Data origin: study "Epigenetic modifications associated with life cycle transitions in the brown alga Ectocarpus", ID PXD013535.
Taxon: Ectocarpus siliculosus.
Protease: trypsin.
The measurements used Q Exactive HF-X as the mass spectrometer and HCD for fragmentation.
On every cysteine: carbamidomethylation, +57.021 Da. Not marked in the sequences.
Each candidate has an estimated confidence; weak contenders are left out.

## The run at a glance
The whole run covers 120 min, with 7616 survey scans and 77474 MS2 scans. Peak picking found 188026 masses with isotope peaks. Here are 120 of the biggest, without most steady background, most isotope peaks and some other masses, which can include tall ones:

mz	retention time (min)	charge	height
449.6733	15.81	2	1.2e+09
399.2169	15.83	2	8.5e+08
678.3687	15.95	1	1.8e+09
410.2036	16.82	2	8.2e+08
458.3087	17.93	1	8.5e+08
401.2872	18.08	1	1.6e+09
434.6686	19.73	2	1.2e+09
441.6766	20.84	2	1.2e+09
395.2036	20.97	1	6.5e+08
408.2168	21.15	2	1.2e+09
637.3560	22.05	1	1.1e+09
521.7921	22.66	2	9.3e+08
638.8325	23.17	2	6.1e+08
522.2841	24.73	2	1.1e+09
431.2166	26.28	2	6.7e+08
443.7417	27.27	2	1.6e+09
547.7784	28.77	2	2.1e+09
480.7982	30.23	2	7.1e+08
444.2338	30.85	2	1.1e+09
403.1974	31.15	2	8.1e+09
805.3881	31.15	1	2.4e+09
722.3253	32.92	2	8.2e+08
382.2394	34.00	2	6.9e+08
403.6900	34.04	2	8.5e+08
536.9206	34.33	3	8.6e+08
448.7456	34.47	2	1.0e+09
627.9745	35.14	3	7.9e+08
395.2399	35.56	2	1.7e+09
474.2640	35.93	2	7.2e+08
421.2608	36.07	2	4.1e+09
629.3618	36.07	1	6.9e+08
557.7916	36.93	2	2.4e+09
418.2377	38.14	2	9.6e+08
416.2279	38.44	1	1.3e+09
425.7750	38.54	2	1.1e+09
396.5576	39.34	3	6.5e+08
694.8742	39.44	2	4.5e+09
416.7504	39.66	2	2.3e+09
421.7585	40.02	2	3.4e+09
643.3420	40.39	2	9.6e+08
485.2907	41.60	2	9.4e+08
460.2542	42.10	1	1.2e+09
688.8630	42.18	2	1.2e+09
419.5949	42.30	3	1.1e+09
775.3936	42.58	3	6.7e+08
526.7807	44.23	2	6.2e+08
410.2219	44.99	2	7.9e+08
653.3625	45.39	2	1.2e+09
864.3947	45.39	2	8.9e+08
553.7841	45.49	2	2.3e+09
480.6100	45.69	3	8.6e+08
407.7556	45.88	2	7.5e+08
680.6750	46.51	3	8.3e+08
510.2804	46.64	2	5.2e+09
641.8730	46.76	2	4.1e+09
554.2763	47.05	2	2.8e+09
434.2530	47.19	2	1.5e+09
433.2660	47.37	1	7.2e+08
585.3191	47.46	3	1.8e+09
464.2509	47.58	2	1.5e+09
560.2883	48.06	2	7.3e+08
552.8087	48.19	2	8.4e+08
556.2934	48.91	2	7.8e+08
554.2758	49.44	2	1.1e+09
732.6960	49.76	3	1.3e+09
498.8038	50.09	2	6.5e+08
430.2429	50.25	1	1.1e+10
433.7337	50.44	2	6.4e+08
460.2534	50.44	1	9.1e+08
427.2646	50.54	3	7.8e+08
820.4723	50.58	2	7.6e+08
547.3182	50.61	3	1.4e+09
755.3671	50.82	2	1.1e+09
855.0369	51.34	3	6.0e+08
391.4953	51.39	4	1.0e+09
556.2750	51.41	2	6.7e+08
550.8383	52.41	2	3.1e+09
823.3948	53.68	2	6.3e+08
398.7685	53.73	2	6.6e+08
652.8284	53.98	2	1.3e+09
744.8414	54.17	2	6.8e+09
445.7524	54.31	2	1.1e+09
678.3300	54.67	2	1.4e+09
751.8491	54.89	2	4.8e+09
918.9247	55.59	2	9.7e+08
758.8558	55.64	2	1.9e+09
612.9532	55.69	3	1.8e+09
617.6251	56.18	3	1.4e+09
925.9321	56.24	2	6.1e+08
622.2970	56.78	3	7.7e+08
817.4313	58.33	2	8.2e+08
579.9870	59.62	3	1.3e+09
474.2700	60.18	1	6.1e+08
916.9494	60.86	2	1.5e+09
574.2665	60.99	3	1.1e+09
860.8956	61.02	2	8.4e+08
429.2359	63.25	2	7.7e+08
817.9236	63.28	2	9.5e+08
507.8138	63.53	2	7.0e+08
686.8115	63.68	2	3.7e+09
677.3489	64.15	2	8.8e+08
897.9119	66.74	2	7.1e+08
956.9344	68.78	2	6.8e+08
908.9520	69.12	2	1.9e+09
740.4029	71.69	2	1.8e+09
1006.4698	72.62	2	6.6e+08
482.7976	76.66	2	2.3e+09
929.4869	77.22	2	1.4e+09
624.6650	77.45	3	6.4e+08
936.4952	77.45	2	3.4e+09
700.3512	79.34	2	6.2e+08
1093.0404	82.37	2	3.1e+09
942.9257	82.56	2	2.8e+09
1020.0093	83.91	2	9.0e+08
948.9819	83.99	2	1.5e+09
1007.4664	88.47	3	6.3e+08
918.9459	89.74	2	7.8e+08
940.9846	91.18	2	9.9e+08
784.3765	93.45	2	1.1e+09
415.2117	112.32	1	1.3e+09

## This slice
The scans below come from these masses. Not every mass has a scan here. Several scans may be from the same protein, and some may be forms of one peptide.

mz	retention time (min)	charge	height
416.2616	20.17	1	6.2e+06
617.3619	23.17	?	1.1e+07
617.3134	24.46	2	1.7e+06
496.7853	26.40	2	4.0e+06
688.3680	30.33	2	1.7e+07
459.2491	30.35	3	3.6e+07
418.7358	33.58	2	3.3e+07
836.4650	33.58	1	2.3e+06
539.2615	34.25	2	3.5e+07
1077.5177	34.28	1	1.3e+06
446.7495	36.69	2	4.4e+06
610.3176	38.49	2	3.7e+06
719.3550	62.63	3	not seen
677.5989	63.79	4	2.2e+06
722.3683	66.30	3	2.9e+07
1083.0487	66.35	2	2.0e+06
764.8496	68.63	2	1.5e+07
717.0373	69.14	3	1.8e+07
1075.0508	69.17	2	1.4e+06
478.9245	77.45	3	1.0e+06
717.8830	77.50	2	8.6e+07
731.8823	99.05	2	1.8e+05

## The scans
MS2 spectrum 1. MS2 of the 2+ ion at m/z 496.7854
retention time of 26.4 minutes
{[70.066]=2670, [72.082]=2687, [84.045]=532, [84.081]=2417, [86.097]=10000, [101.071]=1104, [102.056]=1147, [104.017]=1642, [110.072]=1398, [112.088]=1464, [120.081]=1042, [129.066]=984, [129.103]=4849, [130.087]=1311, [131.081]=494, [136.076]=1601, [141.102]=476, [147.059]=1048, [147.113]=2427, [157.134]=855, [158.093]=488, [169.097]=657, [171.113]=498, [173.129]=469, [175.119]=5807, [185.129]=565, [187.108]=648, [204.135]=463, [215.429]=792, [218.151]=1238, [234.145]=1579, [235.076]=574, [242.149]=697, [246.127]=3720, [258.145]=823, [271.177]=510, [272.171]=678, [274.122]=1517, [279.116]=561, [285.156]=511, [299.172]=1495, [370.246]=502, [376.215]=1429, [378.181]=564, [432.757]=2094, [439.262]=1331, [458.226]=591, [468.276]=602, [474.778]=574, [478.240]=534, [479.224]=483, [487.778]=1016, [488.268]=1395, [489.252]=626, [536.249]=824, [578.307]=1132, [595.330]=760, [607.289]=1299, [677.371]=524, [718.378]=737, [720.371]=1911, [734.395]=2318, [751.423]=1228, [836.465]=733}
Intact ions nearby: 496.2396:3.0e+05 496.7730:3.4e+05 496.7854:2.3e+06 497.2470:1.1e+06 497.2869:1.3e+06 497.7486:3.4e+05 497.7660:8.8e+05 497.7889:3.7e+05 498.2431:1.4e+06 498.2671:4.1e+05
Rank 1: GAIGVTYRR (almost certain, 99%)
Interpreted peaks:
{[70.066]=2670 = none, [72.082]=2687 = immonium V, [84.045]=532 = none, [84.081]=2417 = none, [86.097]=10000 = immonium L/I, [101.071]=1104 = a2, [102.056]=1147 = none, [104.017]=1642 = none, [110.072]=1398 = none, [112.088]=1464 = immonium R-17, [120.081]=1042 = none, [129.066]=984 = b2, [129.103]=4849 = none, [130.087]=1311 = none, [131.081]=494 = none, [136.076]=1601 = immonium Y, [141.102]=476 = none, [147.059]=1048 = none, [147.113]=2427 = none, [157.134]=855 = AI-28 internal, [158.093]=488 = y1-17, [169.097]=657 = none, [171.113]=498 = IG internal, [173.129]=469 = none, [175.119]=5807 = y1, [185.129]=565 = AI internal, [187.108]=648 = none, [204.135]=463 = none, [215.429]=792 = none, [218.151]=1238 = none, [234.145]=1579 = none, [235.076]=574 = none, [242.149]=697 = b3, [246.127]=3720 = none, [258.145]=823 = GVT internal, [271.177]=510 = a4, [272.171]=678 = none, [274.122]=1517 = none, [279.116]=561 = none, [285.156]=511 = none, [299.172]=1495 = b4, [370.246]=502 = none, [376.215]=1429 = y6^2+, [378.181]=564 = none, [432.757]=2094 = y7^2+, [439.262]=1331 = none, [458.226]=591 = none, [468.276]=602 = y8^2+, [474.778]=574 = none, [478.240]=534 = none, [479.224]=483 = none, [487.778]=1016 = prec-18^2+, [488.268]=1395 = prec-17^2+, [489.252]=626 = none, [536.249]=824 = none, [578.307]=1132 = y4-17, [595.330]=760 = y4, [607.289]=1299 = none, [677.371]=524 = y5-17, [718.378]=737 = none, [720.371]=1911 = none, [734.395]=2318 = y6-17, [751.423]=1228 = y6, [836.465]=733 = none}

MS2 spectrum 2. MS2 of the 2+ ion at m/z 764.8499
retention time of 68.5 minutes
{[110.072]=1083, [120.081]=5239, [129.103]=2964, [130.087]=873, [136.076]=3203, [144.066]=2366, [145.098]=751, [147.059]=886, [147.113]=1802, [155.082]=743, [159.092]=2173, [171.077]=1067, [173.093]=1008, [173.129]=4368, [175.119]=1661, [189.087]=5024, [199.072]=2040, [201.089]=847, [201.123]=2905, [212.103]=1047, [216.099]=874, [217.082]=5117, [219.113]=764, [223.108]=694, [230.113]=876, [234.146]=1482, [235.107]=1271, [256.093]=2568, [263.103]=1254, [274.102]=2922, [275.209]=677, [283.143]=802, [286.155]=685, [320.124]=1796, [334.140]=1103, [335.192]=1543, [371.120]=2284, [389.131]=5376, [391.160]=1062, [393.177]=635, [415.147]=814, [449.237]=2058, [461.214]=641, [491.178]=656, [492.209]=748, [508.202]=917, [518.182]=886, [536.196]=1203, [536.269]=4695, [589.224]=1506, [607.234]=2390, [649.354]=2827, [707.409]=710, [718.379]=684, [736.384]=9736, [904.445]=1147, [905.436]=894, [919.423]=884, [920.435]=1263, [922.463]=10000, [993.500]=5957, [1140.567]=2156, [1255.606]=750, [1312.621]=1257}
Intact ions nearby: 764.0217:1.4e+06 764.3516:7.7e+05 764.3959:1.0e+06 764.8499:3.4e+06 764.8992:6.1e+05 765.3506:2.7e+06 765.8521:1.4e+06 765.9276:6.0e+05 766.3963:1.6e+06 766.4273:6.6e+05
Rank 1: DTGDFAWSLSNTSK (almost certain, 99%)
Interpreted peaks:
{[110.072]=1083 = none, [120.081]=5239 = immonium F, [129.103]=2964 = y1-18, [130.087]=873 = y1-17, [136.076]=3203 = none, [144.066]=2366 = none, [145.098]=751 = none, [147.059]=886 = none, [147.113]=1802 = y1, [155.082]=743 = none, [159.092]=2173 = immonium W, [171.077]=1067 = none, [173.093]=1008 = none, [173.129]=4368 = SL-28 internal, [175.119]=1661 = none, [189.087]=5024 = a2, [199.072]=2040 = b2-18, [201.089]=847 = none, [201.123]=2905 = SL internal, [212.103]=1047 = none, [216.099]=874 = NT internal, [217.082]=5117 = b2, [219.113]=764 = FA internal, [223.108]=694 = none, [230.113]=876 = none, [234.146]=1482 = y2, [235.107]=1271 = DF-28 internal, [256.093]=2568 = b3-18, [263.103]=1254 = DF internal, [274.102]=2922 = b3, [275.209]=677 = none, [283.143]=802 = none, [286.155]=685 = none, [320.124]=1796 = GDF internal, [334.140]=1103 = DFA internal, [335.192]=1543 = y3, [371.120]=2284 = b4-18, [389.131]=5376 = b4, [391.160]=1062 = GDFA internal, [393.177]=635 = none, [415.147]=814 = none, [449.237]=2058 = y4, [461.214]=641 = none, [491.178]=656 = none, [492.209]=748 = none, [508.202]=917 = a5, [518.182]=886 = b5-18, [536.196]=1203 = b5, [536.269]=4695 = y5, [589.224]=1506 = b6-18, [607.234]=2390 = b6, [649.354]=2827 = y6, [707.409]=710 = none, [718.379]=684 = y7-18, [736.384]=9736 = y7, [904.445]=1147 = y8-18, [905.436]=894 = y8-17, [919.423]=884 = none, [920.435]=1263 = none, [922.463]=10000 = y8, [993.500]=5957 = y9, [1140.567]=2156 = y10, [1255.606]=750 = y11, [1312.621]=1257 = y12}

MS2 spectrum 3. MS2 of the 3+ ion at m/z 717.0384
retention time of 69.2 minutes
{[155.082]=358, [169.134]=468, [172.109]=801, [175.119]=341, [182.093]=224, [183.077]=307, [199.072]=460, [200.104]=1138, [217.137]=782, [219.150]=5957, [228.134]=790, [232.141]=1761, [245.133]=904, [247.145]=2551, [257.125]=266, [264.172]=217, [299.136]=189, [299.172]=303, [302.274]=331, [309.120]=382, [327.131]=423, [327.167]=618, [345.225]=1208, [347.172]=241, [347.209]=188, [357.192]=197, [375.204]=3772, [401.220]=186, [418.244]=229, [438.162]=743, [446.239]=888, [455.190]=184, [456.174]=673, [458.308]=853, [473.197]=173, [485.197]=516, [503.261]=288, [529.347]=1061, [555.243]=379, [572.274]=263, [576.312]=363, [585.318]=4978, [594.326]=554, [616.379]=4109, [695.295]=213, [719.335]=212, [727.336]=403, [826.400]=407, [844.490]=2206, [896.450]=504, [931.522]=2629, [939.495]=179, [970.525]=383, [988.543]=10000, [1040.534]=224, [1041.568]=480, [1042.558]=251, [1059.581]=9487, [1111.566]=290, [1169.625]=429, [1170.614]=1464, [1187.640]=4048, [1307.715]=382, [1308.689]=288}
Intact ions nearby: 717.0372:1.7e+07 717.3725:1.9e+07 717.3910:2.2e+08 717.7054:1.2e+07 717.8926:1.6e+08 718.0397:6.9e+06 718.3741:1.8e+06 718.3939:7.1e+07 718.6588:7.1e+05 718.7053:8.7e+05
Rank 1: LMLPSQGDPVATLVGSHSPDK (highly likely, 90%)
Interpreted peaks:
{[155.082]=358 = none, [169.134]=468 = none, [172.109]=801 = none, [175.119]=341 = none, [182.093]=224 = none, [183.077]=307 = none, [199.072]=460 = none, [200.104]=1138 = none, [217.137]=782 = a2, [219.150]=5957 = none, [228.134]=790 = none, [232.141]=1761 = none, [245.133]=904 = b2, [247.145]=2551 = none, [257.125]=266 = none, [264.172]=217 = none, [299.136]=189 = none, [299.172]=303 = none, [302.274]=331 = none, [309.120]=382 = none, [327.131]=423 = none, [327.167]=618 = none, [345.225]=1208 = none, [347.172]=241 = none, [347.209]=188 = none, [357.192]=197 = none, [375.204]=3772 = none, [401.220]=186 = none, [418.244]=229 = none, [438.162]=743 = none, [446.239]=888 = none, [455.190]=184 = none, [456.174]=673 = none, [458.308]=853 = none, [473.197]=173 = none, [485.197]=516 = none, [503.261]=288 = none, [529.347]=1061 = none, [555.243]=379 = none, [572.274]=263 = none, [576.312]=363 = none, [585.318]=4978 = none, [594.326]=554 = none, [616.379]=4109 = none, [695.295]=213 = none, [719.335]=212 = none, [727.336]=403 = y7, [826.400]=407 = y8, [844.490]=2206 = none, [896.450]=504 = y18^2+, [931.522]=2629 = none, [939.495]=179 = y9, [970.525]=383 = none, [988.543]=10000 = none, [1040.534]=224 = y10, [1041.568]=480 = none, [1042.558]=251 = none, [1059.581]=9487 = none, [1111.566]=290 = y11, [1169.625]=429 = none, [1170.614]=1464 = none, [1187.640]=4048 = none, [1307.715]=382 = y13, [1308.689]=288 = none}
Looks chimeric with: FVQAGSEVSALLGR/2 at m/z 717.39, with y1 at 175.119, y2 at 232.141, b2 at 247.145, y3 at 345.225, b3 at 375.204, b4 at 446.239, y4 at 458.308, b5 at 503.261, y5 at 529.347, y6 at 616.379, b7 at 719.335, y8 at 844.490, y9 at 931.522, y10 at 988.543, y11 at 1059.581, y12 at 1187.640

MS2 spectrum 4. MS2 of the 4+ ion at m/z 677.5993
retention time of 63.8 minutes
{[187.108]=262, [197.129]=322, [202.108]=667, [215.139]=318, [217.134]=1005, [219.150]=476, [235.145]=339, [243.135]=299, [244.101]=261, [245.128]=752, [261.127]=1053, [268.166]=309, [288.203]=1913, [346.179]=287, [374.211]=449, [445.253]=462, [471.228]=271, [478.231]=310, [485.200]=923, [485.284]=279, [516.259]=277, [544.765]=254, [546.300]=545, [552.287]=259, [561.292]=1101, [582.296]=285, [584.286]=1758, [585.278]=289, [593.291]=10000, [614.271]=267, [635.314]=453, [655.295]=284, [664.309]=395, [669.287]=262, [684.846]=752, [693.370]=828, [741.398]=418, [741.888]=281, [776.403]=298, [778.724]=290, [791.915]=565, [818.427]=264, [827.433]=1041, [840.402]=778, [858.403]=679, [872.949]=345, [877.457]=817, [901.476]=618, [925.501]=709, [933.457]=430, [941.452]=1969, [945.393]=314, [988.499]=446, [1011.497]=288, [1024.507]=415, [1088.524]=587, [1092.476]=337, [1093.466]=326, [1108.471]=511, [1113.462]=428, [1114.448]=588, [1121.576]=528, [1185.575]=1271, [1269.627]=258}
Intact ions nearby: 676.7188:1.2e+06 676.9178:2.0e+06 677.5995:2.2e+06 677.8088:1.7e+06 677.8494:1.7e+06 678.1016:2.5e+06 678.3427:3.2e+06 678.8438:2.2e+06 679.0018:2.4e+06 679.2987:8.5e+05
Rank 1: LM(ox)LPSQGDPVATLVGSHSPDKASDIR (almost certain, 99%)
Interpreted peaks:
{[187.108]=262 = none, [197.129]=322 = b2-64, [202.108]=667 = none, [215.139]=318 = none, [217.134]=1005 = none, [219.150]=476 = none, [235.145]=339 = none, [243.135]=299 = none, [244.101]=261 = none, [245.128]=752 = none, [261.127]=1053 = b2, [268.166]=309 = none, [288.203]=1913 = y2, [346.179]=287 = none, [374.211]=449 = b3, [445.253]=462 = none, [471.228]=271 = none, [478.231]=310 = none, [485.200]=923 = PSQGD internal, [485.284]=279 = none, [516.259]=277 = none, [544.765]=254 = none, [546.300]=545 = none, [552.287]=259 = none, [561.292]=1101 = y5, [582.296]=285 = none, [584.286]=1758 = none, [585.278]=289 = none, [593.291]=10000 = none, [614.271]=267 = none, [635.314]=453 = y12^2+, [655.295]=284 = none, [664.309]=395 = none, [669.287]=262 = none, [684.846]=752 = y13^2+, [693.370]=828 = none, [741.398]=418 = y14^2+, [741.888]=281 = none, [776.403]=298 = none, [778.724]=290 = y23^3+, [791.915]=565 = y15^2+, [818.427]=264 = y16-18^2+, [827.433]=1041 = y16^2+, [840.402]=778 = b8-18, [858.403]=679 = b8, [872.949]=345 = none, [877.457]=817 = none, [901.476]=618 = y8, [925.501]=709 = y18^2+, [933.457]=430 = none, [941.452]=1969 = none, [945.393]=314 = none, [988.499]=446 = y9, [1011.497]=288 = none, [1024.507]=415 = none, [1088.524]=587 = none, [1092.476]=337 = none, [1093.466]=326 = none, [1108.471]=511 = none, [1113.462]=428 = none, [1114.448]=588 = none, [1121.576]=528 = none, [1185.575]=1271 = none, [1269.627]=258 = y12}
Looks chimeric with: AVPFTM(ox)FTGGVGR/2 at m/z 678.34, with b3 at 268.166, y5 at 445.253, y6 at 546.300, y7 at 693.370, y9 at 941.452, y10 at 1088.524, y11 at 1185.575

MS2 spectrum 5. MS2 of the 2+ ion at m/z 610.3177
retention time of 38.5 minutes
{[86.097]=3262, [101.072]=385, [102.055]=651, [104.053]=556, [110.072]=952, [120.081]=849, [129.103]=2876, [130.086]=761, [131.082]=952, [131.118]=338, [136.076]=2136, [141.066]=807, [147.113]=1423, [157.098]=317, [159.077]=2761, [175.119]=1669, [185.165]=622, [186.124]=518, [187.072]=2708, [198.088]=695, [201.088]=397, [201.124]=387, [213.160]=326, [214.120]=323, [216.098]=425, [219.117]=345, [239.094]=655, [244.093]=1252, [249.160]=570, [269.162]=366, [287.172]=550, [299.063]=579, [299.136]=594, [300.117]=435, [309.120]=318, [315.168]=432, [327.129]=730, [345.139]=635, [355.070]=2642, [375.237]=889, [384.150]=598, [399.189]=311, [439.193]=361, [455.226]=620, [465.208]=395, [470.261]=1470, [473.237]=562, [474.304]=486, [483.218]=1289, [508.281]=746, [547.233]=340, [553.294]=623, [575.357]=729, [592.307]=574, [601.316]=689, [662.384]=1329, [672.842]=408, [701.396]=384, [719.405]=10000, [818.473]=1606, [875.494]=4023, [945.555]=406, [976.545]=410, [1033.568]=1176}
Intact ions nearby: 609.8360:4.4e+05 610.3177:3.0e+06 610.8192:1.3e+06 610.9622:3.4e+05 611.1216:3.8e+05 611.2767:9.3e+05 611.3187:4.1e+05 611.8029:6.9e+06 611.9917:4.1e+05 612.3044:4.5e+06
Rank 1: GEGTGVGSTVSLR (almost certain, 99%)
Interpreted peaks:
{[86.097]=3262 = immonium L/I, [101.072]=385 = none, [102.055]=651 = immonium E, [104.053]=556 = none, [110.072]=952 = none, [120.081]=849 = none, [129.103]=2876 = GV-28 internal, [130.086]=761 = none, [131.082]=952 = none, [131.118]=338 = none, [136.076]=2136 = none, [141.066]=807 = none, [147.113]=1423 = none, [157.098]=317 = GV internal, [159.077]=2761 = a2, [175.119]=1669 = y1, [185.165]=622 = none, [186.124]=518 = none, [187.072]=2708 = b2, [198.088]=695 = none, [201.088]=397 = none, [201.124]=387 = TV internal, [213.160]=326 = none, [214.120]=323 = GVG internal, [216.098]=425 = a3, [219.117]=345 = none, [239.094]=655 = none, [244.093]=1252 = b3, [249.160]=570 = none, [269.162]=366 = none, [287.172]=550 = none, [299.063]=579 = none, [299.136]=594 = none, [300.117]=435 = none, [309.120]=318 = none, [315.168]=432 = GTGV internal, [327.129]=730 = b4-18, [345.139]=635 = b4, [355.070]=2642 = none, [375.237]=889 = y3, [384.150]=598 = b5-18, [399.189]=311 = none, [439.193]=361 = none, [455.226]=620 = none, [465.208]=395 = none, [470.261]=1470 = none, [473.237]=562 = none, [474.304]=486 = y4, [483.218]=1289 = b6-18, [508.281]=746 = y11-18^2+, [547.233]=340 = none, [553.294]=623 = none, [575.357]=729 = y5, [592.307]=574 = none, [601.316]=689 = prec-18^2+, [662.384]=1329 = y6, [672.842]=408 = none, [701.396]=384 = y7-18, [719.405]=10000 = y7, [818.473]=1606 = y8, [875.494]=4023 = y9, [945.555]=406 = none, [976.545]=410 = y10, [1033.568]=1176 = y11}

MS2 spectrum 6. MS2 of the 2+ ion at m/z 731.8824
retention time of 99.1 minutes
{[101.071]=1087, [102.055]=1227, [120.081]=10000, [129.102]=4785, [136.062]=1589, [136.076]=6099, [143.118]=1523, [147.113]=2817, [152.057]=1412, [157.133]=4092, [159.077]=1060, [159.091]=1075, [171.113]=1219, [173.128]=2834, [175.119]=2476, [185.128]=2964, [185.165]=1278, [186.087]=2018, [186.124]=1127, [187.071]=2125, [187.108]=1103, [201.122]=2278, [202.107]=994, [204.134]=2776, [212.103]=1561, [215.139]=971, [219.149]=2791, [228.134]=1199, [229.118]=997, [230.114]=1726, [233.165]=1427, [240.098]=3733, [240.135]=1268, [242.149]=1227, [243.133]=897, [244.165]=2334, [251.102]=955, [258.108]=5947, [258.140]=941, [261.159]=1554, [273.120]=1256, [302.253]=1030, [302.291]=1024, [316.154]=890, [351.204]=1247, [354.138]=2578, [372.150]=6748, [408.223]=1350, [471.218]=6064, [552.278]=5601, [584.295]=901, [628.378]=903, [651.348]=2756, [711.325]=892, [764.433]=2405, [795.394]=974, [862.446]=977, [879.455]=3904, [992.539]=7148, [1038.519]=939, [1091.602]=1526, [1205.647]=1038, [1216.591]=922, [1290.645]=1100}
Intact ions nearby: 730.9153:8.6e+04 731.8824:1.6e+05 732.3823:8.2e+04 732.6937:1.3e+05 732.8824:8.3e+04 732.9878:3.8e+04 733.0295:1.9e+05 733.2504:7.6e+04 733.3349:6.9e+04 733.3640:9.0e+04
Rank 1: (fo)-ASANVLDLVGSGFGK (highly likely, 85%); something else (less likely, 15%)
Interpreted peaks:
{[101.071]=1087 = none, [102.055]=1227 = none, [120.081]=10000 = immonium F, [129.102]=4785 = y1-18, [136.062]=1589 = none, [136.076]=6099 = none, [143.118]=1523 = none, [147.113]=2817 = y1, [152.057]=1412 = none, [157.133]=4092 = none, [159.077]=1060 = a2, [159.091]=1075 = none, [171.113]=1219 = none, [173.128]=2834 = none, [175.119]=2476 = none, [185.128]=2964 = none, [185.165]=1278 = none, [186.087]=2018 = AN internal, [186.124]=1127 = y2-18, [187.071]=2125 = b2, [187.108]=1103 = y2-17, [201.122]=2278 = LD-28 internal, [202.107]=994 = none, [204.134]=2776 = y2, [212.103]=1561 = none, [215.139]=971 = none, [219.149]=2791 = none, [228.134]=1199 = none, [229.118]=997 = LD internal, [230.114]=1726 = a3, [233.165]=1427 = none, [240.098]=3733 = b3-18, [240.135]=1268 = none, [242.149]=1227 = none, [243.133]=897 = none, [244.165]=2334 = none, [251.102]=955 = none, [258.108]=5947 = b3, [258.140]=941 = none, [261.159]=1554 = none, [273.120]=1256 = SAN internal, [302.253]=1030 = none, [302.291]=1024 = none, [316.154]=890 = none, [351.204]=1247 = y3, [354.138]=2578 = b4-18, [372.150]=6748 = b4, [408.223]=1350 = y4, [471.218]=6064 = b5, [552.278]=5601 = y6, [584.295]=901 = b6, [628.378]=903 = none, [651.348]=2756 = y7, [711.325]=892 = none, [764.433]=2405 = y8, [795.394]=974 = b8-17, [862.446]=977 = none, [879.455]=3904 = y9, [992.539]=7148 = y10, [1038.519]=939 = b11-17, [1091.602]=1526 = y11, [1205.647]=1038 = y12, [1216.591]=922 = none, [1290.645]=1100 = none}

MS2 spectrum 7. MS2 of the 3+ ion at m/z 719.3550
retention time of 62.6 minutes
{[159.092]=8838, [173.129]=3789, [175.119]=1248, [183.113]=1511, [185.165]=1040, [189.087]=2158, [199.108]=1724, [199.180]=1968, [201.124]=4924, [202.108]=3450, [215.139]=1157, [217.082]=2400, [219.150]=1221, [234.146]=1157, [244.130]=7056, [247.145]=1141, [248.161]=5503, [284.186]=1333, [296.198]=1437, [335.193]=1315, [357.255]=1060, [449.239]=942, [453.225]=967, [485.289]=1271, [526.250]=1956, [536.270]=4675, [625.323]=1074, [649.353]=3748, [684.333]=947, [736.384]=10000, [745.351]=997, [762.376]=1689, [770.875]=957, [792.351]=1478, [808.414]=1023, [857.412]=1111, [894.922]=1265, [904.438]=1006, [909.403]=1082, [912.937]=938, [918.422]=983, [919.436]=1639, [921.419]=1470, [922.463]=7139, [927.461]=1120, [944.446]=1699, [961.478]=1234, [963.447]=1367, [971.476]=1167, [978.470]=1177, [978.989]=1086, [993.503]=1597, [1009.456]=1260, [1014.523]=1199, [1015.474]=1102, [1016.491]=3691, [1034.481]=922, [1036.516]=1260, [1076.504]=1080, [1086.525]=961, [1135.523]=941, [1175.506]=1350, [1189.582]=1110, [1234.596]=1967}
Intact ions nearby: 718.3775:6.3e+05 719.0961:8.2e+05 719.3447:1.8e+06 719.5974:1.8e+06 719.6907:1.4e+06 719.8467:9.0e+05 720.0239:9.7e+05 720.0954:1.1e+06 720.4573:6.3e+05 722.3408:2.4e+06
Relative to scan 2, this peptide measures about 627.36 Da heavier. Recurring here: that scan's y2, y3, y4, y5, y6, y7, y8 and y9. Moved by the same mass: scan 2's b4 to 1016.491 (b10 here), b6 to 1234.596 (b12 here).
Rank 1: VTLEGKDTGDFAWSLSNTSK (almost certain, 99%)
Interpreted peaks:
{[159.092]=8838 = none, [173.129]=3789 = a2, [175.119]=1248 = none, [183.113]=1511 = b2-18, [185.165]=1040 = none, [189.087]=2158 = TS internal, [199.108]=1724 = none, [199.180]=1968 = none, [201.124]=4924 = b2, [202.108]=3450 = none, [215.139]=1157 = TL internal, [217.082]=2400 = DT internal, [219.150]=1221 = none, [234.146]=1157 = y2, [244.130]=7056 = KD internal, [247.145]=1141 = none, [248.161]=5503 = none, [284.186]=1333 = none, [296.198]=1437 = b3-18, [335.193]=1315 = y3, [357.255]=1060 = none, [449.239]=942 = y4, [453.225]=967 = y8-17^2+, [485.289]=1271 = none, [526.250]=1956 = none, [536.270]=4675 = y5, [625.323]=1074 = none, [649.353]=3748 = y6, [684.333]=947 = none, [736.384]=10000 = y7, [745.351]=997 = b14-18^2+, [762.376]=1689 = none, [770.875]=957 = none, [792.351]=1478 = none, [808.414]=1023 = none, [857.412]=1111 = y16^2+, [894.922]=1265 = none, [904.438]=1006 = none, [909.403]=1082 = none, [912.937]=938 = none, [918.422]=983 = none, [919.436]=1639 = none, [921.419]=1470 = none, [922.463]=7139 = y8, [927.461]=1120 = none, [944.446]=1699 = none, [961.478]=1234 = none, [963.447]=1367 = none, [971.476]=1167 = none, [978.470]=1177 = y18^2+, [978.989]=1086 = none, [993.503]=1597 = y9, [1009.456]=1260 = none, [1014.523]=1199 = none, [1015.474]=1102 = none, [1016.491]=3691 = b10, [1034.481]=922 = none, [1036.516]=1260 = none, [1076.504]=1080 = none, [1086.525]=961 = none, [1135.523]=941 = none, [1175.506]=1350 = none, [1189.582]=1110 = none, [1234.596]=1967 = b12}

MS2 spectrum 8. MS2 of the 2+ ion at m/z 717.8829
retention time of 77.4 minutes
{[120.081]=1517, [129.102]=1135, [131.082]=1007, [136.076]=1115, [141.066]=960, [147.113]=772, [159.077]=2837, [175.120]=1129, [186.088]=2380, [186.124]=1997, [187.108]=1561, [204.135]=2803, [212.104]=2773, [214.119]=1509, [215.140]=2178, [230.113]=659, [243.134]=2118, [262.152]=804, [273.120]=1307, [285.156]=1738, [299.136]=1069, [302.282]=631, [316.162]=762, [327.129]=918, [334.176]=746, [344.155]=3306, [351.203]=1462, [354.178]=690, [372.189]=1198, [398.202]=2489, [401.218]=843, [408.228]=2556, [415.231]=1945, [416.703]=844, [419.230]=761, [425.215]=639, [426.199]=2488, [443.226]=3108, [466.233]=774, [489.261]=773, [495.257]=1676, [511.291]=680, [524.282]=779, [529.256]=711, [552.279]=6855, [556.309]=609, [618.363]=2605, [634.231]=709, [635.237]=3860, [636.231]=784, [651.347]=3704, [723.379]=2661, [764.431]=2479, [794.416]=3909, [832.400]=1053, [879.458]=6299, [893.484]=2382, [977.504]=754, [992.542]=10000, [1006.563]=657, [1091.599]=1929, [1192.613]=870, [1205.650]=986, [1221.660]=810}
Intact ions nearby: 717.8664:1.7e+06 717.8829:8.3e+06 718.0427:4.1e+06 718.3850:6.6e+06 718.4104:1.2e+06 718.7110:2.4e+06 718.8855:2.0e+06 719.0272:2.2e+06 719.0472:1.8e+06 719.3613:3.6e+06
Relative to scan 6, this peptide measures about 28.00 Da lighter. Recurring here: scan 6's y3, y4, y6, y7, y8, y9, y10 and y12. Moved by the same mass: scan 6's b2 to 159.077, b3 to 230.113, b4 to 344.155, b5 to 443.226, b6 to 556.309.
Rank 1: ASANVLDLVGSGFGK (almost certain, 99%)
Interpreted peaks:
{[120.081]=1517 = immonium F, [129.102]=1135 = y1-18, [131.082]=1007 = a2, [136.076]=1115 = none, [141.066]=960 = b2-18, [147.113]=772 = y1, [159.077]=2837 = b2, [175.120]=1129 = none, [186.088]=2380 = AN internal, [186.124]=1997 = y2-18, [187.108]=1561 = y2-17, [204.135]=2803 = y2, [212.104]=2773 = b3-18, [214.119]=1509 = none, [215.140]=2178 = none, [230.113]=659 = b3, [243.134]=2118 = none, [262.152]=804 = none, [273.120]=1307 = SAN internal, [285.156]=1738 = ANV internal, [299.136]=1069 = none, [302.282]=631 = none, [316.162]=762 = a4, [327.129]=918 = b4-17, [334.176]=746 = y3-17, [344.155]=3306 = b4, [351.203]=1462 = y3, [354.178]=690 = none, [372.189]=1198 = SANV internal, [398.202]=2489 = none, [401.218]=843 = none, [408.228]=2556 = y4, [415.231]=1945 = a5, [416.703]=844 = none, [419.230]=761 = none, [425.215]=639 = b5-18, [426.199]=2488 = b5-17, [443.226]=3108 = b5, [466.233]=774 = none, [489.261]=773 = none, [495.257]=1676 = y5, [511.291]=680 = none, [524.282]=779 = none, [529.256]=711 = none, [552.279]=6855 = y6, [556.309]=609 = b6, [618.363]=2605 = none, [634.231]=709 = none, [635.237]=3860 = none, [636.231]=784 = none, [651.347]=3704 = y7, [723.379]=2661 = none, [764.431]=2479 = y8, [794.416]=3909 = none, [832.400]=1053 = none, [879.458]=6299 = y9, [893.484]=2382 = none, [977.504]=754 = none, [992.542]=10000 = y10, [1006.563]=657 = none, [1091.599]=1929 = none, [1192.613]=870 = none, [1205.650]=986 = y12, [1221.660]=810 = none}
Looks chimeric with: VNQNAAYAVSGALVAAQYVSR/3 at m/z 718.04, with y1 at 175.120, b2 at 214.119, y2 at 262.152, y4 at 524.282, y6 at 723.379, y7 at 794.416, b8 at 832.400, y8 at 893.484, y9 at 1006.563, y12 at 1221.660

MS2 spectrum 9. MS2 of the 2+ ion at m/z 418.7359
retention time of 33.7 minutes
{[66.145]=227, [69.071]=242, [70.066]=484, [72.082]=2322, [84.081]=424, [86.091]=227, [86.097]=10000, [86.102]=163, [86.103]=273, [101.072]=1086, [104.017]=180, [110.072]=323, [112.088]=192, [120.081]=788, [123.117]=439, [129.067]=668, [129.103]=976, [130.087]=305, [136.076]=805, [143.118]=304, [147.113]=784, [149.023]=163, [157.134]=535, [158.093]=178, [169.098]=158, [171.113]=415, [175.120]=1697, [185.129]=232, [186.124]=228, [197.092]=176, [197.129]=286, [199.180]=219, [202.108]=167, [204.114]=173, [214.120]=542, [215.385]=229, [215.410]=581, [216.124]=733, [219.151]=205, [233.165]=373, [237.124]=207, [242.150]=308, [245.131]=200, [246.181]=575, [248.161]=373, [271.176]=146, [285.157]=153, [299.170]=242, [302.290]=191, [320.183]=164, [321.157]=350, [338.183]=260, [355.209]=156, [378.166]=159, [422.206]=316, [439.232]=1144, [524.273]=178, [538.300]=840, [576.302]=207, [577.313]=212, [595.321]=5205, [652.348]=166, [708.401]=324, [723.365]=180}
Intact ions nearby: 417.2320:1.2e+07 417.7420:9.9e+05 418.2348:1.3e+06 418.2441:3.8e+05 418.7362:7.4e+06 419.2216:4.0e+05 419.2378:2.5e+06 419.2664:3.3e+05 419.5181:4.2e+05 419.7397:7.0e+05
Compared with scan 1, this peptide measures about 156.10 Da lighter. The peaks in common include scan 1's b2, b3, b4 and y1. Moved by the same mass: that scan's y4 to 439.232 (y3 here), y6 to 595.321 (y5 here).
Rank 1: GAIGVTYR (highly likely, 90%)
Interpreted peaks:
{[66.145]=227 = none, [69.071]=242 = none, [70.066]=484 = none, [72.082]=2322 = immonium V, [84.081]=424 = none, [86.091]=227 = none, [86.097]=10000 = immonium L/I, [86.102]=163 = none, [86.103]=273 = none, [101.072]=1086 = a2, [104.017]=180 = none, [110.072]=323 = none, [112.088]=192 = immonium R-17, [120.081]=788 = none, [123.117]=439 = none, [129.067]=668 = b2, [129.103]=976 = none, [130.087]=305 = none, [136.076]=805 = immonium Y, [143.118]=304 = IG-28 internal, [147.113]=784 = none, [149.023]=163 = none, [157.134]=535 = AI-28 internal, [158.093]=178 = y1-17, [169.098]=158 = none, [171.113]=415 = IG internal, [175.120]=1697 = y1, [185.129]=232 = AI internal, [186.124]=228 = none, [197.092]=176 = none, [197.129]=286 = none, [199.180]=219 = none, [202.108]=167 = none, [204.114]=173 = none, [214.120]=542 = none, [215.385]=229 = none, [215.410]=581 = none, [216.124]=733 = none, [219.151]=205 = none, [233.165]=373 = none, [237.124]=207 = none, [242.150]=308 = b3, [245.131]=200 = none, [246.181]=575 = none, [248.161]=373 = none, [271.176]=146 = a4, [285.157]=153 = none, [299.170]=242 = b4, [302.290]=191 = none, [320.183]=164 = none, [321.157]=350 = y2-17, [338.183]=260 = y2, [355.209]=156 = none, [378.166]=159 = none, [422.206]=316 = y3-17, [439.232]=1144 = y3, [524.273]=178 = none, [538.300]=840 = y4, [576.302]=207 = none, [577.313]=212 = y5-18, [595.321]=5205 = y5, [652.348]=166 = none, [708.401]=324 = y6, [723.365]=180 = none}

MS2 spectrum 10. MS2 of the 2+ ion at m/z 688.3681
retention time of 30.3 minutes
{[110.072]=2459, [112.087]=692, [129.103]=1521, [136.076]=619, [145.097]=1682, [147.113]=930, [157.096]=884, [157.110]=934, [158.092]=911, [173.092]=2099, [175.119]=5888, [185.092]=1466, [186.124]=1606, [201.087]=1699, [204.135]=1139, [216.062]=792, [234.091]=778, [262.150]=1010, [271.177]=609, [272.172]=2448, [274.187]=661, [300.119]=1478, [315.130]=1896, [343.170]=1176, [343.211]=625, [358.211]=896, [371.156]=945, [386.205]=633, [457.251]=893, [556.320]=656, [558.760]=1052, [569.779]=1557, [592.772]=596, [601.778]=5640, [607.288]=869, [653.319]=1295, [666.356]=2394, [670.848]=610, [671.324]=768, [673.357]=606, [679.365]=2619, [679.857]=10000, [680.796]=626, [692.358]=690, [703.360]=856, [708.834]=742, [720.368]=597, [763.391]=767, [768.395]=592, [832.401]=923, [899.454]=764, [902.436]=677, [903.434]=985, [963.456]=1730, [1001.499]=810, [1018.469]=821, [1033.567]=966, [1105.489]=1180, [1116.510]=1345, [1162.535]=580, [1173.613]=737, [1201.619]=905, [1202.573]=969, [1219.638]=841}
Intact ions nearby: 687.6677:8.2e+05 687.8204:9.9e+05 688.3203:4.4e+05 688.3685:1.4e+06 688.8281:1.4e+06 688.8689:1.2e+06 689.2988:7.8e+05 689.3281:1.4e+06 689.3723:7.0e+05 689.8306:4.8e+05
Relative to scan 5, the neutral mass is about 156.10 Da heavier. Recurring here: scan 5's y1 and y11. Shifted by that mass: scan 5's b2 to 343.170 (b3 here).
Rank 1: RGEGTGVGSTVSLR (highly likely, 90%)
Interpreted peaks:
{[110.072]=2459 = none, [112.087]=692 = immonium R-17, [129.103]=1521 = none, [136.076]=619 = none, [145.097]=1682 = none, [147.113]=930 = none, [157.096]=884 = none, [157.110]=934 = y1-18, [158.092]=911 = y1-17, [173.092]=2099 = none, [175.119]=5888 = y1, [185.092]=1466 = none, [186.124]=1606 = none, [201.087]=1699 = none, [204.135]=1139 = none, [216.062]=792 = none, [234.091]=778 = none, [262.150]=1010 = none, [271.177]=609 = y2-17, [272.172]=2448 = none, [274.187]=661 = none, [300.119]=1478 = none, [315.130]=1896 = none, [343.170]=1176 = b3, [343.211]=625 = none, [358.211]=896 = y3-17, [371.156]=945 = none, [386.205]=633 = none, [457.251]=893 = none, [556.320]=656 = none, [558.760]=1052 = none, [569.779]=1557 = none, [592.772]=596 = none, [601.778]=5640 = none, [607.288]=869 = none, [653.319]=1295 = none, [666.356]=2394 = none, [670.848]=610 = none, [671.324]=768 = none, [673.357]=606 = none, [679.365]=2619 = prec-18^2+, [679.857]=10000 = prec-17^2+, [680.796]=626 = none, [692.358]=690 = none, [703.360]=856 = none, [708.834]=742 = none, [720.368]=597 = none, [763.391]=767 = none, [768.395]=592 = none, [832.401]=923 = none, [899.454]=764 = none, [902.436]=677 = b10, [903.434]=985 = none, [963.456]=1730 = none, [1001.499]=810 = b11, [1018.469]=821 = none, [1033.567]=966 = y11, [1105.489]=1180 = none, [1116.510]=1345 = none, [1162.535]=580 = none, [1173.613]=737 = none, [1201.619]=905 = b13, [1202.573]=969 = none, [1219.638]=841 = y13}
Looks chimeric with: AENVDQLM(ox)QQGK/2 at m/z 688.83, with y1 at 147.113, b2 at 201.087, y2 at 204.135, b3 at 315.130, y5 at 607.288, y6 at 720.368, y8 at 963.456

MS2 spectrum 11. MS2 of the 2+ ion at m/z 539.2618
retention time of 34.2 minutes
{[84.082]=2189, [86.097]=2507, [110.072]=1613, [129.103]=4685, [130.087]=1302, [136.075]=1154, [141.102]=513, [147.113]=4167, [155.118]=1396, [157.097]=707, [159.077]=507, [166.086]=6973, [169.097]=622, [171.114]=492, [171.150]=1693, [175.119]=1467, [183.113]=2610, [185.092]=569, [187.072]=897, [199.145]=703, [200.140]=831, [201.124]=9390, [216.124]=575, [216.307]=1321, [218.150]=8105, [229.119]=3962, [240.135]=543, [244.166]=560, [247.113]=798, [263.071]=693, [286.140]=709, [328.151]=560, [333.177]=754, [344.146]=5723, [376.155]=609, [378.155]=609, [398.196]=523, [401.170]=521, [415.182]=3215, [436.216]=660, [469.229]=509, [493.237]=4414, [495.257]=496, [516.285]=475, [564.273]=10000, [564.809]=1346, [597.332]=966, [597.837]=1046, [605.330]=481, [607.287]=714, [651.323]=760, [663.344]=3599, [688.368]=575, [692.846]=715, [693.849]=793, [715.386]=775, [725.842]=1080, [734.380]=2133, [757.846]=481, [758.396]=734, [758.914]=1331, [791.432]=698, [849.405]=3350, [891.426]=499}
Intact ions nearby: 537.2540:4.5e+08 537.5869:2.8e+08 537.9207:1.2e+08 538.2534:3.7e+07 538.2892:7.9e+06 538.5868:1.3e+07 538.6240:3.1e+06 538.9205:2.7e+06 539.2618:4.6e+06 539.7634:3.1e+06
Rank 1: DLDAVAGSSSR (almost certain, 99%)
Interpreted peaks:
{[84.082]=2189 = none, [86.097]=2507 = immonium L/I, [110.072]=1613 = none, [129.103]=4685 = none, [130.087]=1302 = none, [136.075]=1154 = none, [141.102]=513 = none, [147.113]=4167 = none, [155.118]=1396 = none, [157.097]=707 = none, [159.077]=507 = DA-28 internal, [166.086]=6973 = none, [169.097]=622 = none, [171.114]=492 = AV internal, [171.150]=1693 = none, [175.119]=1467 = y1, [183.113]=2610 = none, [185.092]=569 = none, [187.072]=897 = DA internal, [199.145]=703 = none, [200.140]=831 = none, [201.124]=9390 = a2, [216.124]=575 = none, [216.307]=1321 = none, [218.150]=8105 = none, [229.119]=3962 = b2, [240.135]=543 = none, [244.166]=560 = none, [247.113]=798 = none, [263.071]=693 = none, [286.140]=709 = DAV internal, [328.151]=560 = none, [333.177]=754 = none, [344.146]=5723 = b3, [376.155]=609 = none, [378.155]=609 = none, [398.196]=523 = none, [401.170]=521 = none, [415.182]=3215 = b4, [436.216]=660 = y4, [469.229]=509 = none, [493.237]=4414 = y5, [495.257]=496 = none, [516.285]=475 = none, [564.273]=10000 = y6, [564.809]=1346 = none, [597.332]=966 = none, [597.837]=1046 = none, [605.330]=481 = none, [607.287]=714 = none, [651.323]=760 = none, [663.344]=3599 = y7, [688.368]=575 = none, [692.846]=715 = none, [693.849]=793 = none, [715.386]=775 = none, [725.842]=1080 = none, [734.380]=2133 = y8, [757.846]=481 = none, [758.396]=734 = none, [758.914]=1331 = none, [791.432]=698 = none, [849.405]=3350 = y9, [891.426]=499 = none}

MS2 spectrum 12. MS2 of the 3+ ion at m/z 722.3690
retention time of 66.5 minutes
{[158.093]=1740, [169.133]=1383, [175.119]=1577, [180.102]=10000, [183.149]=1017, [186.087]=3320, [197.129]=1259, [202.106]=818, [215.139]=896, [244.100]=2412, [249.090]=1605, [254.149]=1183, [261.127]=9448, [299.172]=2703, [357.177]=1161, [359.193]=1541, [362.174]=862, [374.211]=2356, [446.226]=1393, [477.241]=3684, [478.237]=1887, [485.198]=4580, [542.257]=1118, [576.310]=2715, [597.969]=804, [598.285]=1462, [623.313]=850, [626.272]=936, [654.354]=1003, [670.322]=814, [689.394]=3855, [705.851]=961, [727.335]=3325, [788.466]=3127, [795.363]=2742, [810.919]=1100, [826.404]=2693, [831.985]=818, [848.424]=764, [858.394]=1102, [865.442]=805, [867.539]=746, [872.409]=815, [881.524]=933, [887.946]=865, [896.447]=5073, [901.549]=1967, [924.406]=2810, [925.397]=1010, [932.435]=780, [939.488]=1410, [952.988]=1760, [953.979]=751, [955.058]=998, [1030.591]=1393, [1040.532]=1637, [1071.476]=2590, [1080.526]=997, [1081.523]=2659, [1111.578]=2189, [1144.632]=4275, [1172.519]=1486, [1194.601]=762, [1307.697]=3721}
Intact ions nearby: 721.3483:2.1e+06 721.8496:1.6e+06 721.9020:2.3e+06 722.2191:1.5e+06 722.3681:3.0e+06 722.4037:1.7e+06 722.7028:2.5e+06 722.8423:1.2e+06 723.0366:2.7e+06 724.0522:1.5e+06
Compared with scan 3, the neutral mass is about 15.99 Da heavier. Shared peaks include that scan's y7, y8, y9, y10, y11, y13 and y18^2+. Shifted by that mass: that scan's b2 to 261.127.
Rank 1: LM(ox)LPSQGDPVATLVGSHSPDK (almost certain, 99%)
Interpreted peaks:
{[158.093]=1740 = none, [169.133]=1383 = none, [175.119]=1577 = none, [180.102]=10000 = y3^2+, [183.149]=1017 = none, [186.087]=3320 = none, [197.129]=1259 = b2-64, [202.106]=818 = none, [215.139]=896 = none, [244.100]=2412 = none, [249.090]=1605 = none, [254.149]=1183 = none, [261.127]=9448 = b2, [299.172]=2703 = none, [357.177]=1161 = none, [359.193]=1541 = y3, [362.174]=862 = none, [374.211]=2356 = b3, [446.226]=1393 = y4, [477.241]=3684 = none, [478.237]=1887 = none, [485.198]=4580 = PSQGD internal, [542.257]=1118 = none, [576.310]=2715 = none, [597.969]=804 = y18^3+, [598.285]=1462 = none, [623.313]=850 = none, [626.272]=936 = none, [654.354]=1003 = y13^2+, [670.322]=814 = y6, [689.394]=3855 = none, [705.851]=961 = none, [727.335]=3325 = y7, [788.466]=3127 = none, [795.363]=2742 = none, [810.919]=1100 = none, [826.404]=2693 = y8, [831.985]=818 = none, [848.424]=764 = none, [858.394]=1102 = b8, [865.442]=805 = none, [867.539]=746 = none, [872.409]=815 = none, [881.524]=933 = none, [887.946]=865 = y18-17^2+, [896.447]=5073 = y18^2+, [901.549]=1967 = none, [924.406]=2810 = none, [925.397]=1010 = none, [932.435]=780 = none, [939.488]=1410 = y9, [952.988]=1760 = y19^2+, [953.979]=751 = none, [955.058]=998 = none, [1030.591]=1393 = none, [1040.532]=1637 = y10, [1071.476]=2590 = none, [1080.526]=997 = none, [1081.523]=2659 = none, [1111.578]=2189 = y11, [1144.632]=4275 = none, [1172.519]=1486 = none, [1194.601]=762 = none, [1307.697]=3721 = y13}
Looks chimeric with: NAINELVLVGGSTR/2 at m/z 721.90, with y1 at 175.119, b2 at 186.087, b3 at 299.172, y5 at 477.241, b5 at 542.257, y6 at 576.310, y7 at 689.394, y8 at 788.466, y9 at 901.549, y10 at 1030.591, y11 at 1144.632

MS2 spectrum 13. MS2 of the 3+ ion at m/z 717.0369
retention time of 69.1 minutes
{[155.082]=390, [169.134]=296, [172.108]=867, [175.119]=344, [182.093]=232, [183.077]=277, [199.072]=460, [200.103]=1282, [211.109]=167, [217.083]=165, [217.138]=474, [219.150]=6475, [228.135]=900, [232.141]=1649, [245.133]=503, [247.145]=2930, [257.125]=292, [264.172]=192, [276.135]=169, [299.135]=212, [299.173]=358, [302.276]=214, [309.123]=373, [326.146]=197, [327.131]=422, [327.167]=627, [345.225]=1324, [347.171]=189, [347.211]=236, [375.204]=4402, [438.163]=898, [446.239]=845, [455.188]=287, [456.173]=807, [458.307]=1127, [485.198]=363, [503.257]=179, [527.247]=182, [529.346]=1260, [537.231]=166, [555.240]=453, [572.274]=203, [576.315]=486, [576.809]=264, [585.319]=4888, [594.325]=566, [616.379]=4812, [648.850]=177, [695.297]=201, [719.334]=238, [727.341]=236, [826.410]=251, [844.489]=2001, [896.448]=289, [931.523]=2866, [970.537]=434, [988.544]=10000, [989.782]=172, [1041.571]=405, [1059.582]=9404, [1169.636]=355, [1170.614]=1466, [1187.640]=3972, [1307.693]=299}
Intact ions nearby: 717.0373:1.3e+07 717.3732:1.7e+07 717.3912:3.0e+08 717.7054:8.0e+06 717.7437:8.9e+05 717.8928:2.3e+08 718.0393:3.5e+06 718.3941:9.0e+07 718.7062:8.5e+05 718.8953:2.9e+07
Same precursor as scan 3 and at about the same time. The peaks in common include that scan's b2, y7, y8, y13 and y18^2+.
Rank 1: LMLPSQGDPVATLVGSHSPDK (highly likely, 90%)
Interpreted peaks:
{[155.082]=390 = none, [169.134]=296 = none, [172.108]=867 = none, [175.119]=344 = none, [182.093]=232 = none, [183.077]=277 = none, [199.072]=460 = none, [200.103]=1282 = none, [211.109]=167 = none, [217.083]=165 = none, [217.138]=474 = a2, [219.150]=6475 = none, [228.135]=900 = none, [232.141]=1649 = none, [245.133]=503 = b2, [247.145]=2930 = none, [257.125]=292 = none, [264.172]=192 = none, [276.135]=169 = none, [299.135]=212 = none, [299.173]=358 = none, [302.276]=214 = none, [309.123]=373 = none, [326.146]=197 = none, [327.131]=422 = none, [327.167]=627 = none, [345.225]=1324 = none, [347.171]=189 = none, [347.211]=236 = none, [375.204]=4402 = none, [438.163]=898 = none, [446.239]=845 = none, [455.188]=287 = none, [456.173]=807 = none, [458.307]=1127 = none, [485.198]=363 = none, [503.257]=179 = none, [527.247]=182 = none, [529.346]=1260 = none, [537.231]=166 = none, [555.240]=453 = none, [572.274]=203 = none, [576.315]=486 = none, [576.809]=264 = none, [585.319]=4888 = none, [594.325]=566 = none, [616.379]=4812 = none, [648.850]=177 = none, [695.297]=201 = none, [719.334]=238 = none, [727.341]=236 = y7, [826.410]=251 = y8, [844.489]=2001 = none, [896.448]=289 = y18^2+, [931.523]=2866 = none, [970.537]=434 = none, [988.544]=10000 = none, [989.782]=172 = none, [1041.571]=405 = none, [1059.582]=9404 = none, [1169.636]=355 = none, [1170.614]=1466 = none, [1187.640]=3972 = none, [1307.693]=299 = y13}
Looks chimeric with: FVQAGSEVSALLGR/2 at m/z 717.39, with y1 at 175.119, y2 at 232.141, b2 at 247.145, y3 at 345.225, b3 at 375.204, b4 at 446.239, y5 at 529.346, y6 at 616.379, y8 at 844.489, y9 at 931.523, y10 at 988.544, y11 at 1059.582, y12 at 1187.640

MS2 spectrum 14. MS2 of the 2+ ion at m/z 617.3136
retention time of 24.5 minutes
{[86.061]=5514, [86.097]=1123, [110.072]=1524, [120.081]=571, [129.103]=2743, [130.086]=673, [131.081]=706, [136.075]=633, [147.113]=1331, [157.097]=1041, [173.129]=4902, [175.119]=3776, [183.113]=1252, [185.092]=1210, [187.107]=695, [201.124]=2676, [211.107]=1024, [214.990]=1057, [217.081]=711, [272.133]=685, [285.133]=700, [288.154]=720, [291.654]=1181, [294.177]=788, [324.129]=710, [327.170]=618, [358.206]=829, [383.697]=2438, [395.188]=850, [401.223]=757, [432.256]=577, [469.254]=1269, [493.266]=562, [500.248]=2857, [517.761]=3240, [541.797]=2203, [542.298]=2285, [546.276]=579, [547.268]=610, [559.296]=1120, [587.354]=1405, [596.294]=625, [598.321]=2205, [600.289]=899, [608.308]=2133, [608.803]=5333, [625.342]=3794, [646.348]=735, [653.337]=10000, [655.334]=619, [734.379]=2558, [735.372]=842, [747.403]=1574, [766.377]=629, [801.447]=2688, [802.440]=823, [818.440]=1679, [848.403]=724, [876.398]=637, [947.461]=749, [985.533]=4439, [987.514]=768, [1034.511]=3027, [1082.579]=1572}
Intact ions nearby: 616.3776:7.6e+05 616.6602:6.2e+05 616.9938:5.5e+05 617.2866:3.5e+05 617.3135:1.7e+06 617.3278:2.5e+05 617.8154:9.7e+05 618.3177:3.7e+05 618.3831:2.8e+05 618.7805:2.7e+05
Against scan 11, this peptide measures about 156.10 Da heavier. Recurring here: that scan's y1 and y8. Moved by the same mass: scan 11's b3 to 500.248 (b4 here).
Rank 1: RDLDAVAGSSSR (highly likely, 90%)
Interpreted peaks:
{[86.061]=5514 = none, [86.097]=1123 = immonium L/I, [110.072]=1524 = none, [120.081]=571 = none, [129.103]=2743 = none, [130.086]=673 = none, [131.081]=706 = none, [136.075]=633 = none, [147.113]=1331 = none, [157.097]=1041 = none, [173.129]=4902 = none, [175.119]=3776 = y1, [183.113]=1252 = none, [185.092]=1210 = none, [187.107]=695 = none, [201.124]=2676 = none, [211.107]=1024 = none, [214.990]=1057 = none, [217.081]=711 = none, [272.133]=685 = b2, [285.133]=700 = none, [288.154]=720 = none, [291.654]=1181 = none, [294.177]=788 = none, [324.129]=710 = none, [327.170]=618 = b6-17^2+, [358.206]=829 = none, [383.697]=2438 = none, [395.188]=850 = none, [401.223]=757 = none, [432.256]=577 = none, [469.254]=1269 = none, [493.266]=562 = none, [500.248]=2857 = b4, [517.761]=3240 = none, [541.797]=2203 = none, [542.298]=2285 = none, [546.276]=579 = none, [547.268]=610 = none, [559.296]=1120 = none, [587.354]=1405 = none, [596.294]=625 = none, [598.321]=2205 = none, [600.289]=899 = none, [608.308]=2133 = prec-18^2+, [608.803]=5333 = prec-17^2+, [625.342]=3794 = none, [646.348]=735 = none, [653.337]=10000 = b6-17, [655.334]=619 = none, [734.379]=2558 = y8, [735.372]=842 = none, [747.403]=1574 = none, [766.377]=629 = none, [801.447]=2688 = none, [802.440]=823 = none, [818.440]=1679 = none, [848.403]=724 = none, [876.398]=637 = none, [947.461]=749 = none, [985.533]=4439 = none, [987.514]=768 = none, [1034.511]=3027 = none, [1082.579]=1572 = none}

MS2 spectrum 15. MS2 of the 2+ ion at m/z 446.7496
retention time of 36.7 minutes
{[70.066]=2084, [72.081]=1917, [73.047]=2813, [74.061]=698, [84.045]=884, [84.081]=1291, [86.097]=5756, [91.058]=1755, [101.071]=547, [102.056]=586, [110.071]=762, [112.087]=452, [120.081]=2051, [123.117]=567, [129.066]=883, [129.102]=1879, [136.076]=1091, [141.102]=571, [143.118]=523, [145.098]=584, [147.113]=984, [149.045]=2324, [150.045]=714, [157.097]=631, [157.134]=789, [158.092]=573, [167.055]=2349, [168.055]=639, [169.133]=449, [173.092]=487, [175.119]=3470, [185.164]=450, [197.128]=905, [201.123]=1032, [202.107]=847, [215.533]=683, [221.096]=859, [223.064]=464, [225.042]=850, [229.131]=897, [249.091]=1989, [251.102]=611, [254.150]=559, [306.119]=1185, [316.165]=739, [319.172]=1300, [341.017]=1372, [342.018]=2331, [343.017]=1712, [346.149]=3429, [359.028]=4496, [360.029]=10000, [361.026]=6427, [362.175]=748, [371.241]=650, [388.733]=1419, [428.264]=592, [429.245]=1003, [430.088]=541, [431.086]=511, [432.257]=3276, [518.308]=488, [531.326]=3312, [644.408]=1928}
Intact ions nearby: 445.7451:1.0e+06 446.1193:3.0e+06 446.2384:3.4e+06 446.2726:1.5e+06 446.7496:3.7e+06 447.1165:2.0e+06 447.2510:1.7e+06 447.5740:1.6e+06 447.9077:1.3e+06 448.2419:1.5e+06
Rank 1: M(ox)TLVLSGR (almost certain, 99%)
Interpreted peaks:
{[70.066]=2084 = none, [72.081]=1917 = immonium V, [73.047]=2813 = none, [74.061]=698 = immonium T, [84.045]=884 = none, [84.081]=1291 = none, [86.097]=5756 = immonium L/I, [91.058]=1755 = none, [101.071]=547 = none, [102.056]=586 = none, [110.071]=762 = none, [112.087]=452 = immonium R-17, [120.081]=2051 = none, [123.117]=567 = none, [129.066]=883 = none, [129.102]=1879 = none, [136.076]=1091 = none, [141.102]=571 = none, [143.118]=523 = none, [145.098]=584 = none, [147.113]=984 = none, [149.045]=2324 = none, [150.045]=714 = none, [157.097]=631 = none, [157.134]=789 = none, [158.092]=573 = y1-17, [167.055]=2349 = none, [168.055]=639 = none, [169.133]=449 = none, [173.092]=487 = none, [175.119]=3470 = y1, [185.164]=450 = none, [197.128]=905 = none, [201.123]=1032 = none, [202.107]=847 = none, [215.533]=683 = none, [221.096]=859 = a2, [223.064]=464 = none, [225.042]=850 = none, [229.131]=897 = none, [249.091]=1989 = b2, [251.102]=611 = none, [254.150]=559 = none, [306.119]=1185 = none, [316.165]=739 = none, [319.172]=1300 = y3, [341.017]=1372 = none, [342.018]=2331 = none, [343.017]=1712 = none, [346.149]=3429 = none, [359.028]=4496 = none, [360.029]=10000 = none, [361.026]=6427 = none, [362.175]=748 = b3, [371.241]=650 = none, [388.733]=1419 = none, [428.264]=592 = none, [429.245]=1003 = none, [430.088]=541 = none, [431.086]=511 = none, [432.257]=3276 = y4, [518.308]=488 = none, [531.326]=3312 = y5, [644.408]=1928 = y6}

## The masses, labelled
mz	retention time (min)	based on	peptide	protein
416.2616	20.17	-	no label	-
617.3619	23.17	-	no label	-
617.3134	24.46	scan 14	RDLDAVAGSSSR	Uncharacterized protein (D7G778)
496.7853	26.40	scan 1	GAIGVTYRR	Uncharacterized protein (D7G778)
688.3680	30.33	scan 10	RGEGTGVGSTVSLR	Uncharacterized protein (D7G778)
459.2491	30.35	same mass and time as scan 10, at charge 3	RGEGTGVGSTVSLR	Uncharacterized protein (D7G778)
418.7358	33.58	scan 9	GAIGVTYR	Uncharacterized protein (D7G778)
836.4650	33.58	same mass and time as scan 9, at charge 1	GAIGVTYR	Uncharacterized protein (D7G778)
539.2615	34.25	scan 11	DLDAVAGSSSR	Uncharacterized protein (D7G778)
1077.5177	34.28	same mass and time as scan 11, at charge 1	DLDAVAGSSSR	Uncharacterized protein (D7G778)
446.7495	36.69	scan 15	M(ox)TLVLSGR	Uncharacterized protein (D7G778)
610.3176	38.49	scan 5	GEGTGVGSTVSLR	Uncharacterized protein (D7G778)
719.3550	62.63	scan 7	VTLEGKDTGDFAWSLSNTSK	Uncharacterized protein (D7G778)
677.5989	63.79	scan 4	LM(ox)LPSQGDPVATLVGSHSPDKASDIR	Uncharacterized protein (D7G778)
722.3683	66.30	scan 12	LM(ox)LPSQGDPVATLVGSHSPDK	Uncharacterized protein (D7G778)
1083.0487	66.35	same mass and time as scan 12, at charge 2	LM(ox)LPSQGDPVATLVGSHSPDK	Uncharacterized protein (D7G778)
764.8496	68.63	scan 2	DTGDFAWSLSNTSK	Uncharacterized protein (D7G778)
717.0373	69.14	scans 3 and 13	LMLPSQGDPVATLVGSHSPDK	Uncharacterized protein (D7G778)
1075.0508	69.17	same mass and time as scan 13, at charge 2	LMLPSQGDPVATLVGSHSPDK	Uncharacterized protein (D7G778)
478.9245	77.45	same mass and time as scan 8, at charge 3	ASANVLDLVGSGFGK	Uncharacterized protein (D7G778)
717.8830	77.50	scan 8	ASANVLDLVGSGFGK	Uncharacterized protein (D7G778)
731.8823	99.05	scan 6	(fo)-ASANVLDLVGSGFGK	Uncharacterized protein (D7G778)

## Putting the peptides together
- Scans 1, 2, 3, 4, 5, 6, 7, 8, 9, 10, 11, 12, 13, 14 and 15: 12 peptides of Uncharacterized protein (Esi_0008_0242, D7G778). These scans cover residues 183-263, 265-272 and 278-291 of its 297 residues.